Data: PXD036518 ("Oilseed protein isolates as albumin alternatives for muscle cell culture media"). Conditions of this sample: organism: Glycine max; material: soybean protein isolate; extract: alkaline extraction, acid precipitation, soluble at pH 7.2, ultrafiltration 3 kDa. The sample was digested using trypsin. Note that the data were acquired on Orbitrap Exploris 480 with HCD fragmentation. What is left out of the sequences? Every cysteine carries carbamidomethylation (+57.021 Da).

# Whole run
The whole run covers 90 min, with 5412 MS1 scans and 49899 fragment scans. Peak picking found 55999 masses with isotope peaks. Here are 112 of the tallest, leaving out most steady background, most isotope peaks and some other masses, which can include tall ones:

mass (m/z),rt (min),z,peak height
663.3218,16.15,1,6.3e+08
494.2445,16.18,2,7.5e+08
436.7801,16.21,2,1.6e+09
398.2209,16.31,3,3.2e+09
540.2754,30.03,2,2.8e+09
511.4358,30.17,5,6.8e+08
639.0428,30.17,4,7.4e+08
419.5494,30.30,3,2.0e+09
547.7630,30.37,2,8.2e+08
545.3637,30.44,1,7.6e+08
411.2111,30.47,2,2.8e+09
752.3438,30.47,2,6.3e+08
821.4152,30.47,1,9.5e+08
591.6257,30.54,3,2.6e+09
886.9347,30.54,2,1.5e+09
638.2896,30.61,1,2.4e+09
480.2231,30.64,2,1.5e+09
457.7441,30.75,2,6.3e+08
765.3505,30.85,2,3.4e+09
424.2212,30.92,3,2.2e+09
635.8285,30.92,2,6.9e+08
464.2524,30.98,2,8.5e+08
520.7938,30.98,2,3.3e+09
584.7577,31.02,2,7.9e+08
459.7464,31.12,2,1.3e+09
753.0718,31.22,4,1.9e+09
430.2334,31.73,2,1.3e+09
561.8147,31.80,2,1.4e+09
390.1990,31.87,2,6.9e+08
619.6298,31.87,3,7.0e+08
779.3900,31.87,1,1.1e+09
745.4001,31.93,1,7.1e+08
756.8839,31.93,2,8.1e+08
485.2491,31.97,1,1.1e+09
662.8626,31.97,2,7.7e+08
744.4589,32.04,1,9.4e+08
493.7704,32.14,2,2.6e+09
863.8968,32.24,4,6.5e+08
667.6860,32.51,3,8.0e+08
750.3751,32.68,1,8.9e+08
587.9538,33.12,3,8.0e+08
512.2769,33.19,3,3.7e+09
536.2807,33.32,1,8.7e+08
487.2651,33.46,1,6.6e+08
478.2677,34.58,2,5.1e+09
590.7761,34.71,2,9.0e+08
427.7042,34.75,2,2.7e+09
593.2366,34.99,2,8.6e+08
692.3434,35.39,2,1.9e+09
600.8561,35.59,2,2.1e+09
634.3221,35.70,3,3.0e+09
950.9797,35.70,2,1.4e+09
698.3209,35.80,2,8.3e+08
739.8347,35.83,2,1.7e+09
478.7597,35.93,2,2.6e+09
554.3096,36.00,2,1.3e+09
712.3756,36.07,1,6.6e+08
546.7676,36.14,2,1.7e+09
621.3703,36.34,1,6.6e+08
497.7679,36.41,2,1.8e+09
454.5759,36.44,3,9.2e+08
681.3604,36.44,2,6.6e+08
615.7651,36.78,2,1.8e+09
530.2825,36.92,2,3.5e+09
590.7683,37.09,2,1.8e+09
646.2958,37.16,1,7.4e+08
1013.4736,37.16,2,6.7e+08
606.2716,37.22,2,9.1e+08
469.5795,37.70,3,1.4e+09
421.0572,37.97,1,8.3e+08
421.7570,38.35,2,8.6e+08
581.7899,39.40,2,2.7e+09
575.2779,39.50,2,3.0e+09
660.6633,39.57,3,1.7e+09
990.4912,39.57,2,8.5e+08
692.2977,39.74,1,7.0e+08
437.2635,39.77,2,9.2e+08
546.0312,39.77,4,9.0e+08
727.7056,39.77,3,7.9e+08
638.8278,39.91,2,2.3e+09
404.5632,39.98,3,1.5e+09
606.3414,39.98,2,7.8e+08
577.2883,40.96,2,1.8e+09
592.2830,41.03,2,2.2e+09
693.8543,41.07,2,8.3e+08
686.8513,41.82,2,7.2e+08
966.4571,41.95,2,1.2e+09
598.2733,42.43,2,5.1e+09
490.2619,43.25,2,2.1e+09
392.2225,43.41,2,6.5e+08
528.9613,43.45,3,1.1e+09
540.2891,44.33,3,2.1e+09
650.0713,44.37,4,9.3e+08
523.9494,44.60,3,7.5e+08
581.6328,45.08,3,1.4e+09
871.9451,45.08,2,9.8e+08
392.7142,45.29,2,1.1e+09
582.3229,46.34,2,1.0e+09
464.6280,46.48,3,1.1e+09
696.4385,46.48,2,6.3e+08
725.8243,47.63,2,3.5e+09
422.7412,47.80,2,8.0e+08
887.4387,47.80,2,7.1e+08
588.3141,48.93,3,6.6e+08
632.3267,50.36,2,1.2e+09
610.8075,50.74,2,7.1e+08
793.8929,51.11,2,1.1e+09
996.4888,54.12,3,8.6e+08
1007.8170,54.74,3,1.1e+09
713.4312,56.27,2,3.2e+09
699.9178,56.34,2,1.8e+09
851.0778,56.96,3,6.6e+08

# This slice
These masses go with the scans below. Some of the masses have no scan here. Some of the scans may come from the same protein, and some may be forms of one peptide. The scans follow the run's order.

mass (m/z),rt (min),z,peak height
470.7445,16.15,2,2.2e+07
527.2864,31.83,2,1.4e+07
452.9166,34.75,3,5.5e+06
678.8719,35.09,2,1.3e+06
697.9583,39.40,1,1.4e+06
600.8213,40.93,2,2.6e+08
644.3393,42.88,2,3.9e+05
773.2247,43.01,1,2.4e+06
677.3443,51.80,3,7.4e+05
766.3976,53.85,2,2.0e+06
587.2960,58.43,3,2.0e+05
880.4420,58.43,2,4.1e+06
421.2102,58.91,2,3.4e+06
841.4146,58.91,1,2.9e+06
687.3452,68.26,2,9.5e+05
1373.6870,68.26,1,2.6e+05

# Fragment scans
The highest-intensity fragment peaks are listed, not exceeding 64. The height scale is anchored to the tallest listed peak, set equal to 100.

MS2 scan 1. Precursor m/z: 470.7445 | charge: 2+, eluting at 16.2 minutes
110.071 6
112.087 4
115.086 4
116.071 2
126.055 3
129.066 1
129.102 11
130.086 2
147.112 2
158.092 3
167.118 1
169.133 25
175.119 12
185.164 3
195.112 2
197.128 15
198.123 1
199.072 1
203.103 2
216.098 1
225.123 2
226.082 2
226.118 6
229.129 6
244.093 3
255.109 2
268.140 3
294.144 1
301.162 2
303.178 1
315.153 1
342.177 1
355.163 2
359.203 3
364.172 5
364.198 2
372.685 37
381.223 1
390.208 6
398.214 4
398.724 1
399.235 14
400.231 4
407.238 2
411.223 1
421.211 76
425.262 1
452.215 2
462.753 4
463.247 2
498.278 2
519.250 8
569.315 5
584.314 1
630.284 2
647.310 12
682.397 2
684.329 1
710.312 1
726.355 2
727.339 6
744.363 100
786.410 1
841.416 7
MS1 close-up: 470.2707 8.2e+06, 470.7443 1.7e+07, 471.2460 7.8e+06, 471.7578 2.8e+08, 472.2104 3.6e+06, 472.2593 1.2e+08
Explained peaks:
mz,ion
175.119,y1 +R
303.178,y2 +Q
390.208,y3 +S
519.250,y4 +E
647.310,y5 +Q
744.363,y6 +P
372.685,y6++
841.416,y7 +P
421.211,y7++
197.128,b2 +VP
158.092,y1-NH3
630.284,y5-NH3
315.153,y5-H2O++
726.355,y6-H2O
727.339,y6-NH3
364.172,y6-NH3++
169.133,a2
167.118,int. PP-CO
195.112,int. PP
198.123,int. PQ-CO
216.098,int. SQ
226.118,int. PQ
355.163,int. PQE
452.215,int. PPQE
112.087,imm R-NH3
Best match: VPPQESQR (prob. 99%)

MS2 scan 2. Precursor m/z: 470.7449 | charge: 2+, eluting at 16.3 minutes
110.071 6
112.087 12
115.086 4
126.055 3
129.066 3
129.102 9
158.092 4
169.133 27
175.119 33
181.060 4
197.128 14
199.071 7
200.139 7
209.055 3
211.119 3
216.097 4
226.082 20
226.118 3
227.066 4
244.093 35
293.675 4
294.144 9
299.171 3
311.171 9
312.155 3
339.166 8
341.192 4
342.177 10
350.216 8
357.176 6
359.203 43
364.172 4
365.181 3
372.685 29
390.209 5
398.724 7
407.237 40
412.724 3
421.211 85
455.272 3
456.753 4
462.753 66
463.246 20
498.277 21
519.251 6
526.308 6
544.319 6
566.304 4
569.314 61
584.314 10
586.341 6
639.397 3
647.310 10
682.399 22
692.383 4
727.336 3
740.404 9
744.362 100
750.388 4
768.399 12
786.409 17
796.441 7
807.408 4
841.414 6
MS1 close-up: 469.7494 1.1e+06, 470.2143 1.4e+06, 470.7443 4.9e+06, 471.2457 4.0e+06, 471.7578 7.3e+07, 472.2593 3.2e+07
The same precursor as scan 1 and at about the same time. Recurring here: that scan's y1, y3, y4, y5, y6, y6++, y7 and y7++.
Explained peaks:
mz,ion
175.119,y1 +R
390.209,y3 +SQ
519.251,y4 +E
647.310,y5 +Q
744.362,y6 +P
372.685,y6++
841.414,y7 +P
421.211,y7++
197.128,b2 +VP
158.092,y1-NH3
727.336,y6-NH3
364.172,y6-NH3++
169.133,a2
112.087,imm R-NH3
Best match: VPPQESQR (prob. 99%)

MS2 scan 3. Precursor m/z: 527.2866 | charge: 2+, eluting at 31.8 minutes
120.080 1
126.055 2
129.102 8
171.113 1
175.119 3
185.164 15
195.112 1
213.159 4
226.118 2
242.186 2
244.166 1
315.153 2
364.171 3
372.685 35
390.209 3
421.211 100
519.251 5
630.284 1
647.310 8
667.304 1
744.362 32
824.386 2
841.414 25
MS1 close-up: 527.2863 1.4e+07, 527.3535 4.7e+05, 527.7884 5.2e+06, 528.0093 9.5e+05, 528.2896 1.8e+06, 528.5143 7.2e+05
Against scan 2, the neutral mass is about 113.08 Da heavier. Recurring here: that scan's y1, y3, y4, y5, y6, y6++, y7 and y7++.
Explained peaks:
mz,ion
175.119,y1 +R
390.209,y3 +SQ
519.251,y4 +E
647.310,y5 +Q
744.362,y6 +P
372.685,y6++
841.414,y7 +P
421.211,y7++
213.159,b2 +LV
630.284,y5-NH3
315.153,y5-H2O++
364.171,y6-NH3++
824.386,y7-NH3
185.164,a2
195.112,int. PP
226.118,int. PQ
667.304,int. PPQESQ
Best match: LVPPQESQR (prob. 99%)

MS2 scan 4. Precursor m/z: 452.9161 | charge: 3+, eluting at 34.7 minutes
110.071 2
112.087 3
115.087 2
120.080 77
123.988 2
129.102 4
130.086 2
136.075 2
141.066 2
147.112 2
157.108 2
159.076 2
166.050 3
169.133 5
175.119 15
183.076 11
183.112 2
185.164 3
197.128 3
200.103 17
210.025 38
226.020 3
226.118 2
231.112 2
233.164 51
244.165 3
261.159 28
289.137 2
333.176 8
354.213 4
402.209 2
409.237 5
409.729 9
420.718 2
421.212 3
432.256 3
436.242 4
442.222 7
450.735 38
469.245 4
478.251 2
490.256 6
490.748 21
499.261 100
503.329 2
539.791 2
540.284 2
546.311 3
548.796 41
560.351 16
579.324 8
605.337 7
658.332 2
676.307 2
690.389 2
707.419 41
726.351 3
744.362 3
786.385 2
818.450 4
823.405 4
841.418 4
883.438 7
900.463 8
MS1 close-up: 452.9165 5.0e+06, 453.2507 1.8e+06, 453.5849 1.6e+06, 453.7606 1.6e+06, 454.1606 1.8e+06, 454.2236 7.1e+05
Explained peaks:
mz,ion
175.119,y1 +R
546.311,y4 +SQR
402.209,y6++ +QE
900.463,y7 +P
450.735,y7++
499.261,y8++ +P
333.176,y8+++
548.796,y9++ +V
605.337,y10++ +L
261.159,b2 +FL
157.108,y1-H2O
658.332,y5-NH3
786.385,y6-NH3
883.438,y7-NH3
442.222,y7-NH3++
490.256,y8-H2O++
490.748,y8-NH3++
539.791,y9-H2O++
540.284,y9-NH3++
233.164,a2
169.133,int. VP-CO
197.128,int. VP
226.118,int. PQ
726.351,int. PQESQR
112.087,imm R-NH3
120.080,imm F
Best match: FLVPPQESQRR (prob. 99%)

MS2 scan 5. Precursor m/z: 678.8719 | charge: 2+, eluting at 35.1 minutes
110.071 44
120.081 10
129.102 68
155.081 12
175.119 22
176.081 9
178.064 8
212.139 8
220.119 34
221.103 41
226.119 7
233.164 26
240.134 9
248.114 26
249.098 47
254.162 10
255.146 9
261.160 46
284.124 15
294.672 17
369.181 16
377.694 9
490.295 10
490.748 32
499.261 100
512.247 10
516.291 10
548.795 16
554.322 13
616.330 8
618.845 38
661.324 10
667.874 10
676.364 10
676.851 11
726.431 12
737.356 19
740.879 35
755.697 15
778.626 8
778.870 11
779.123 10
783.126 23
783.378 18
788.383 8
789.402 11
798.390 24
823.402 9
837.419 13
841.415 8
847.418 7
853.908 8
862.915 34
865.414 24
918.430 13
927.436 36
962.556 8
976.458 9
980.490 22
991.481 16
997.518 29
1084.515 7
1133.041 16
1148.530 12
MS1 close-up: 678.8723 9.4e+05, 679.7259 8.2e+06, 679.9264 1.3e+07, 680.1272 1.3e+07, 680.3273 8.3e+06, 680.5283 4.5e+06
Explained peaks:
mz,ion
175.119,y1 +R
997.518,y8
499.261,y8++
548.795,y9++ +V
261.160,b2 +FL
980.490,y8-NH3
490.748,y8-NH3++
233.164,a2
120.081,imm F
Best match: FLVPPQESQRR (prob. 45%)

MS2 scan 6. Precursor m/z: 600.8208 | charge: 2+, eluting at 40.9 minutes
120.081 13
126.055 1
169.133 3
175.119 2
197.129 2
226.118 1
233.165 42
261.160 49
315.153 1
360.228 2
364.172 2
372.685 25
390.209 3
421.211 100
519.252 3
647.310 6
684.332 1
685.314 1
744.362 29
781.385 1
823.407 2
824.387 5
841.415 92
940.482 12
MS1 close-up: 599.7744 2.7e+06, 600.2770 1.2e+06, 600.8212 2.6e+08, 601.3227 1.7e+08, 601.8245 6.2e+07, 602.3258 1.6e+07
Compared with scan 3, the neutral mass is about 147.07 Da heavier. Recurring here: scan 3's y1, y3, y4, y5, y6, y6++, y7 and y7++. Moved by the same mass: scan 3's b2 to 360.228 (b3 here).
Explained peaks:
mz,ion
175.119,y1 +R
390.209,y3 +SQ
519.252,y4 +E
647.310,y5 +Q
744.362,y6 +P
372.685,y6++
841.415,y7 +P
421.211,y7++
940.482,y8 +V
261.160,b2 +FL
360.228,b3 +V
315.153,y5-H2O++
364.172,y6-NH3++
823.407,y7-H2O
824.387,y7-NH3
233.165,a2
169.133,int. VP-CO
197.129,int. VP
226.118,int. PQ
120.081,imm F
Best match: FLVPPQESQR (prob. 99%)

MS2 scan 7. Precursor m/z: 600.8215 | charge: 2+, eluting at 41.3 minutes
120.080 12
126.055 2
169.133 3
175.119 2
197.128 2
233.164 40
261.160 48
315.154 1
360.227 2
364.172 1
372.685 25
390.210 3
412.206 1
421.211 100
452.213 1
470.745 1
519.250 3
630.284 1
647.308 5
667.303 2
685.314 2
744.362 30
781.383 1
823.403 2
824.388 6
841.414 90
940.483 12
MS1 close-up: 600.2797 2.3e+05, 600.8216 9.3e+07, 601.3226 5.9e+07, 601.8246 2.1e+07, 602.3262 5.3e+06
The same precursor as scan 6 and at about the same time. Shared peaks include that scan's y3, y4, y5, y6, y6++, y7, y7++ and y8.
Explained peaks:
mz,ion
175.119,y1 +R
390.210,y3 +SQ
519.250,y4 +E
647.308,y5 +Q
744.362,y6 +P
372.685,y6++
841.414,y7 +P
421.211,y7++
940.483,y8 +V
470.745,y8++
261.160,b2 +FL
360.227,b3 +V
630.284,y5-NH3
315.154,y5-H2O++
364.172,y6-NH3++
823.403,y7-H2O
824.388,y7-NH3
412.206,y7-H2O++
233.164,a2
169.133,int. VP-CO
197.128,int. VP
452.213,int. PPQE
667.303,int. PPQESQ
120.080,imm F
Best match: FLVPPQESQR (prob. 99%)

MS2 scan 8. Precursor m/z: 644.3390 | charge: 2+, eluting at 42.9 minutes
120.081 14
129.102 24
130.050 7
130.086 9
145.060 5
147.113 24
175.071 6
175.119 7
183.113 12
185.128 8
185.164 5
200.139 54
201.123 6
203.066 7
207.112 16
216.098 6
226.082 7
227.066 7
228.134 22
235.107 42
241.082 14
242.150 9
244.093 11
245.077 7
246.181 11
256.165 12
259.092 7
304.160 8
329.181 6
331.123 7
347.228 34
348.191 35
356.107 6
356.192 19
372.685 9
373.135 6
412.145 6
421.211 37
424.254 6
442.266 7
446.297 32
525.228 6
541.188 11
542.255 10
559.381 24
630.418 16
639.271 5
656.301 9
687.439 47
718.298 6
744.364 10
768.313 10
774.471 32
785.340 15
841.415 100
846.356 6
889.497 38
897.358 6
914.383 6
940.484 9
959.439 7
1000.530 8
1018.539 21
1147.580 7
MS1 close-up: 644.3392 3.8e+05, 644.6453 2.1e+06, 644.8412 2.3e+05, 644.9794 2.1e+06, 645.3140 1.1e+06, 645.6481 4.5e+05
Against scan 7, the neutral mass is about 87.04 Da heavier. The peaks in common include scan 7's y1, y6, y6++, y7, y7++ and y8. Moved by the same mass: that scan's b2 to 348.191 (b3 here).
Explained peaks:
mz,ion
175.119,y1 +R
744.364,y6
372.685,y6++
841.415,y7 +P
421.211,y7++
940.484,y8 +V
235.107,b2 +SF
348.191,b3 +L
207.112,a2
120.081,imm F
Best match: SFLVPPQESQR (prob. 99%)

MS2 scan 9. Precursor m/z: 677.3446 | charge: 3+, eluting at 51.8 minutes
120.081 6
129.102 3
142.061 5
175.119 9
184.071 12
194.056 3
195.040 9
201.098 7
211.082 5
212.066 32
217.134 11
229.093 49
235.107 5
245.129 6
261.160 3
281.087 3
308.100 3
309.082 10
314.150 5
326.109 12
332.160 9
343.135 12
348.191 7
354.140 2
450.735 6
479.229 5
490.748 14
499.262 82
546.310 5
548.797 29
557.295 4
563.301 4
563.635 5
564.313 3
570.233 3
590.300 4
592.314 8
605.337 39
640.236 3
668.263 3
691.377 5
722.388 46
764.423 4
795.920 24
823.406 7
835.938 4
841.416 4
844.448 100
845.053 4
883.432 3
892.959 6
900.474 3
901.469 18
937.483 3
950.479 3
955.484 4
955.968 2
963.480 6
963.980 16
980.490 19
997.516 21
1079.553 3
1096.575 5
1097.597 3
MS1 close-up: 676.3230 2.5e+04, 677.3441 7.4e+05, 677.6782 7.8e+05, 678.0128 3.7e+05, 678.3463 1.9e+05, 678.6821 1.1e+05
Against scan 4, the neutral mass is about 673.29 Da heavier. Recurring here: scan 4's y1, y4, y7++, y8++, y9++ and y10++.
Explained peaks:
mz,ion
175.119,y1 +R
546.310,y4 +SQR
450.735,y7++ +PQE
997.516,y8 +P
499.262,y8++
1096.575,y9 +V
548.797,y9++
605.337,y10++ +L
722.388,y12++ +SF
795.920,y13++ +F
844.448,y14++ +P
563.301,y14+++
901.469,y15++ +N
229.093,b2 +NN
343.135,b3 +N
883.432,y7-NH3
980.490,y8-NH3
490.748,y8-NH3++
1079.553,y9-NH3
835.938,y14-NH3++
892.959,y15-NH3++
211.082,b2-H2O
212.066,b2-NH3
326.109,b3-NH3
570.233,b5-NH3
201.098,a2
217.134,int. PF-CO
235.107,int. FS
245.129,int. PF
261.160,int. FL
314.150,int. PFS-H2O
332.160,int. PFS
348.191,int. SFL
479.229,int. PFSF
592.314,int. PFSFL
691.377,int. PFSFLV
120.081,imm F
563.635,y14+++ M+1
Best match: NNNPFSFLVPPQESQRR (prob. 99%)

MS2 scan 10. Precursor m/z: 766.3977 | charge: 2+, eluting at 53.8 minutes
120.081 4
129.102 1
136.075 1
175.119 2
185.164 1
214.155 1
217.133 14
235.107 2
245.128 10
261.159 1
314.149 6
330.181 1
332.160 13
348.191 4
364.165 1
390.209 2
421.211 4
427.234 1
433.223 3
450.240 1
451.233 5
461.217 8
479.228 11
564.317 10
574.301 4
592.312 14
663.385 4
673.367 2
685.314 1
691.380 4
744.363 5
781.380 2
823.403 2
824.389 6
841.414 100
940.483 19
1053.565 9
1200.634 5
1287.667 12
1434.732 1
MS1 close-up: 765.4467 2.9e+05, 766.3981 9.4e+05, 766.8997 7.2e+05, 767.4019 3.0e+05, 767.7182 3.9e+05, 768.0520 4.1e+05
Against scan 8, this peptide measures about 244.12 Da heavier. Recurring here: scan 8's y1, y6, y7, y7++ and y8. Moved by the same mass: scan 8's b2 to 479.228 (b4 here), b3 to 592.312 (b5 here).
Explained peaks:
mz,ion
175.119,y1 +R
390.209,y3 +SQ
744.363,y6 +PQE
841.414,y7 +P
421.211,y7++
940.483,y8 +V
1053.565,y9 +L
1200.634,y10 +F
1287.667,y11 +S
1434.732,y12 +F
245.128,b2 +PF
332.160,b3 +S
479.228,b4 +F
592.312,b5 +L
691.380,b6 +V
823.403,y7-H2O
824.389,y7-NH3
314.149,b3-H2O
461.217,b4-H2O
574.301,b5-H2O
673.367,b6-H2O
217.133,a2
451.233,a4
564.317,a5
663.385,a6
235.107,int. FS
261.159,int. FL
330.181,int. SFL-H2O
348.191,int. SFL
120.081,imm F
Best match: PFSFLVPPQESQR (prob. 99%)

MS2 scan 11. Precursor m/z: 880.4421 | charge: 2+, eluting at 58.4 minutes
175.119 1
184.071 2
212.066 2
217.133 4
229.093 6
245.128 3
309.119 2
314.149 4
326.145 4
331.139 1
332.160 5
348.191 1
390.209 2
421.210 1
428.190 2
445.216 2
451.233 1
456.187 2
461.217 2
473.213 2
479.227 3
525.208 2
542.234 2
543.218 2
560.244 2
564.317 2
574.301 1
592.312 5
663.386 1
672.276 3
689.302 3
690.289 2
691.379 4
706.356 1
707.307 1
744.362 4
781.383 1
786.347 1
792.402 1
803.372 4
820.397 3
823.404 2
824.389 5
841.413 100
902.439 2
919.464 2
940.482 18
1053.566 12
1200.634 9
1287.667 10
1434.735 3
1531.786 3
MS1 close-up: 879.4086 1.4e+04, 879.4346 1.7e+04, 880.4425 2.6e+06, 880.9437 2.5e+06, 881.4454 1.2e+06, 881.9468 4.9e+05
Compared with scan 10, the neutral mass is about 228.09 Da heavier. Recurring here: scan 10's y6, y7, y7++, y8, y9, y10, y11 and y12. Shifted by that mass: scan 10's b2 to 473.213 (b4 here), b3 to 560.244 (b5 here), b4 to 707.307 (b6 here), b5 to 820.397 (b7 here), b6 to 919.464 (b8 here).
Explained peaks:
mz,ion
175.119,y1 +R
390.209,y3 +SQ
744.362,y6 +PQE
841.413,y7 +P
421.210,y7++
940.482,y8 +V
1053.566,y9 +L
1200.634,y10 +F
1287.667,y11 +S
1434.735,y12 +F
1531.786,y13 +P
229.093,b2 +NN
326.145,b3 +P
473.213,b4 +F
560.244,b5 +S
707.307,b6 +F
820.397,b7 +L
919.464,b8 +V
824.389,y7-NH3
592.312,y10-NH3++
212.066,b2-NH3
309.119,b3-NH3
456.187,b4-NH3
542.234,b5-H2O
543.218,b5-NH3
689.302,b6-H2O
690.289,b6-NH3
803.372,b7-NH3
902.439,b8-NH3
445.216,a4
792.402,a7
217.133,int. PF-CO
245.128,int. PF
314.149,int. PFS-H2O
332.160,int. PFS
348.191,int. SFL
479.227,int. PFSF
691.379,int. PFSFLV
Best match: NNPFSFLVPPQESQR (prob. 99%)

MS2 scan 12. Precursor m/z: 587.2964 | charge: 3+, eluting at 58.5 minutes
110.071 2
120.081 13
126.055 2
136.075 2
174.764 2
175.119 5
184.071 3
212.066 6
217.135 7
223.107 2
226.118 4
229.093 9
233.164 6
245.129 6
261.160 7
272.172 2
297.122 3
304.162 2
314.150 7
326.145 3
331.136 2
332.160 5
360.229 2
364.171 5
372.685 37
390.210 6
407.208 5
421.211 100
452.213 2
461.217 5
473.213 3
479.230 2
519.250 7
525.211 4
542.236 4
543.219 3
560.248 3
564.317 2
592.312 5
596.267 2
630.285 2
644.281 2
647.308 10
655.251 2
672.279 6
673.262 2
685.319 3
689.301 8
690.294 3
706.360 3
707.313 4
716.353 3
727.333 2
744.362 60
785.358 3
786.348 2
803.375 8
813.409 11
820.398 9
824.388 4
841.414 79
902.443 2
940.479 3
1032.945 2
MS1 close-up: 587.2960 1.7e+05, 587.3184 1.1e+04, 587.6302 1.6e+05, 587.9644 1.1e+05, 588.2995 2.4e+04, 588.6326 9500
The same neutral mass as scan 11, in a different charge state and at about the same time. Shared peaks include that scan's b6, b7, y1, y3, y6, y7, y7++ and y8.
Explained peaks:
mz,ion
175.119,y1 +R
390.210,y3 +SQ
519.250,y4 +E
647.308,y5 +Q
744.362,y6 +P
372.685,y6++
841.414,y7 +P
421.211,y7++
940.479,y8 +V
229.093,b2 +NN
326.145,b3 +P
473.213,b4 +F
560.248,b5 +S
707.313,b6 +F
820.398,b7 +L
630.285,y5-NH3
727.333,y6-NH3
364.171,y6-NH3++
824.388,y7-NH3
592.312,y10-NH3++
212.066,b2-NH3
542.236,b5-H2O
543.219,b5-NH3
689.301,b6-H2O
690.294,b6-NH3
803.375,b7-NH3
902.443,b8-NH3
217.135,int. PF-CO
226.118,int. PQ
233.164,int. FL-CO
245.129,int. PF
261.160,int. FL
314.150,int. PFS-H2O
332.160,int. PFS
360.229,int. FLV
452.213,int. PPQE
479.230,int. PFSF
120.081,imm F
Best match: NNPFSFLVPPQESQR (prob. 99%)

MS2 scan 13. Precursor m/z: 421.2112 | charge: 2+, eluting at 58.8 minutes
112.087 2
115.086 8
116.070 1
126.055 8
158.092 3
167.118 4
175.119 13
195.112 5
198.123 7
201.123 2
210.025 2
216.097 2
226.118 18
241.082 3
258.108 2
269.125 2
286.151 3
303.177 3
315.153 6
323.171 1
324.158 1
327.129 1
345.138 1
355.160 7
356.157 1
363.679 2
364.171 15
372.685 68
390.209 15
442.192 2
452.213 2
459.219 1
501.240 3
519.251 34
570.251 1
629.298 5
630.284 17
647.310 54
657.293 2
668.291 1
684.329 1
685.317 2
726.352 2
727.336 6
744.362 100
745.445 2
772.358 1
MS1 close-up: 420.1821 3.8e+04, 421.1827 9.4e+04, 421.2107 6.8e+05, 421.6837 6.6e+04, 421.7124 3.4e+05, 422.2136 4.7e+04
Against scan 1, this peptide measures about 99.07 Da lighter. Recurring here: that scan's y1, y2, y3, y4, y5, y6 and y6++.
Explained peaks:
mz,ion
175.119,y1 +R
303.177,y2 +Q
390.209,y3 +S
519.251,y4 +E
647.310,y5 +Q
324.158,y5++
744.362,y6 +P
372.685,y6++
195.112,b2 +PP
323.171,b3 +Q
452.213,b4 +E
158.092,y1-NH3
286.151,y2-NH3
501.240,y4-H2O
629.298,y5-H2O
630.284,y5-NH3
315.153,y5-H2O++
726.352,y6-H2O
727.336,y6-NH3
363.679,y6-H2O++
364.171,y6-NH3++
167.118,a2
198.123,int. PQ-CO
216.097,int. SQ
226.118,int. PQ
258.108,int. QE
327.129,int. QES-H2O
345.138,int. QES
355.160,int. PQE
442.192,int. PQES
570.251,int. PQESQ
112.087,imm R-NH3
Best match: PPQESQR (prob. 99%)

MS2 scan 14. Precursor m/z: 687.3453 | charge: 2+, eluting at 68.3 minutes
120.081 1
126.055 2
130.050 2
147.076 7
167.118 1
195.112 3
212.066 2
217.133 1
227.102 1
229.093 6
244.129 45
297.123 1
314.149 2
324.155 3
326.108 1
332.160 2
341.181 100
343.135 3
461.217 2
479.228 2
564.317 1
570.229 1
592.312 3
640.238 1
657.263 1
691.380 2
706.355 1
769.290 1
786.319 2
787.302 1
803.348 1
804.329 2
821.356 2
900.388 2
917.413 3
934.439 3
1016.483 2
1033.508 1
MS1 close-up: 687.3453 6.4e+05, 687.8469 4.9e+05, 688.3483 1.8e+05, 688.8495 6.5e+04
Compared with scan 9, the neutral mass is about 656.34 Da lighter. The peaks in common include scan 9's b2 and b3. Moved by the same mass: scan 9's y8 to 341.181 (y3 here).
Explained peaks:
mz,ion
147.076,y1 +Q
244.129,y2 +P
341.181,y3 +P
229.093,b2 +NN
343.135,b3 +N
821.356,b7
934.439,b8 +L
1033.508,b9 +V
130.050,y1-NH3
227.102,y2-NH3
324.155,y3-NH3
212.066,b2-NH3
326.108,b3-NH3
570.229,b5-NH3
657.263,b6-NH3
803.348,b7-H2O
804.329,b7-NH3
917.413,b8-NH3
1016.483,b9-NH3
167.118,int. PP-CO
195.112,int. PP
314.149,int. PFS-H2O
332.160,int. PFS
479.228,int. PFSF
592.312,int. PFSFL
691.380,int. PFSFLV
120.081,imm F
Best match: NNNPFSFLVPPQ (prob. 99%)

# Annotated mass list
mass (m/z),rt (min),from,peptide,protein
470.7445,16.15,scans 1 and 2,VPPQESQR,GY2
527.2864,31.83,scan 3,LVPPQESQR,GY2
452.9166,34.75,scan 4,FLVPPQESQRR,GY2
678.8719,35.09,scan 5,FLVPPQESQRR (only a guess),"GY2, if the peptide is right"
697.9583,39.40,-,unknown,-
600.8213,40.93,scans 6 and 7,FLVPPQESQR,GY2
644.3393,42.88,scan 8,SFLVPPQESQR,GY2
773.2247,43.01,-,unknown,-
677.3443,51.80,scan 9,NNNPFSFLVPPQESQRR,GY2
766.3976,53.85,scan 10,PFSFLVPPQESQR,GY2
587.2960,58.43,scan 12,NNPFSFLVPPQESQR,GY2
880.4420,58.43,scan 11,NNPFSFLVPPQESQR,GY2
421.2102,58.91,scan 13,PPQESQR,GY2
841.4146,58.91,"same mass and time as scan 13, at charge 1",PPQESQR,GY2
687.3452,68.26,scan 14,NNNPFSFLVPPQ,GY2
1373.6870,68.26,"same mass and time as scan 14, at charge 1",NNNPFSFLVPPQ,GY2

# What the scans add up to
- Scans 1, 2, 3, 4, 6, 7, 8, 9, 10, 11, 12, 13 and 14: 10 peptides of Glycinin G2 (GY2, P04405). These scans cover residues 466-482 of its 485 residues. Scan 5 may belong here too.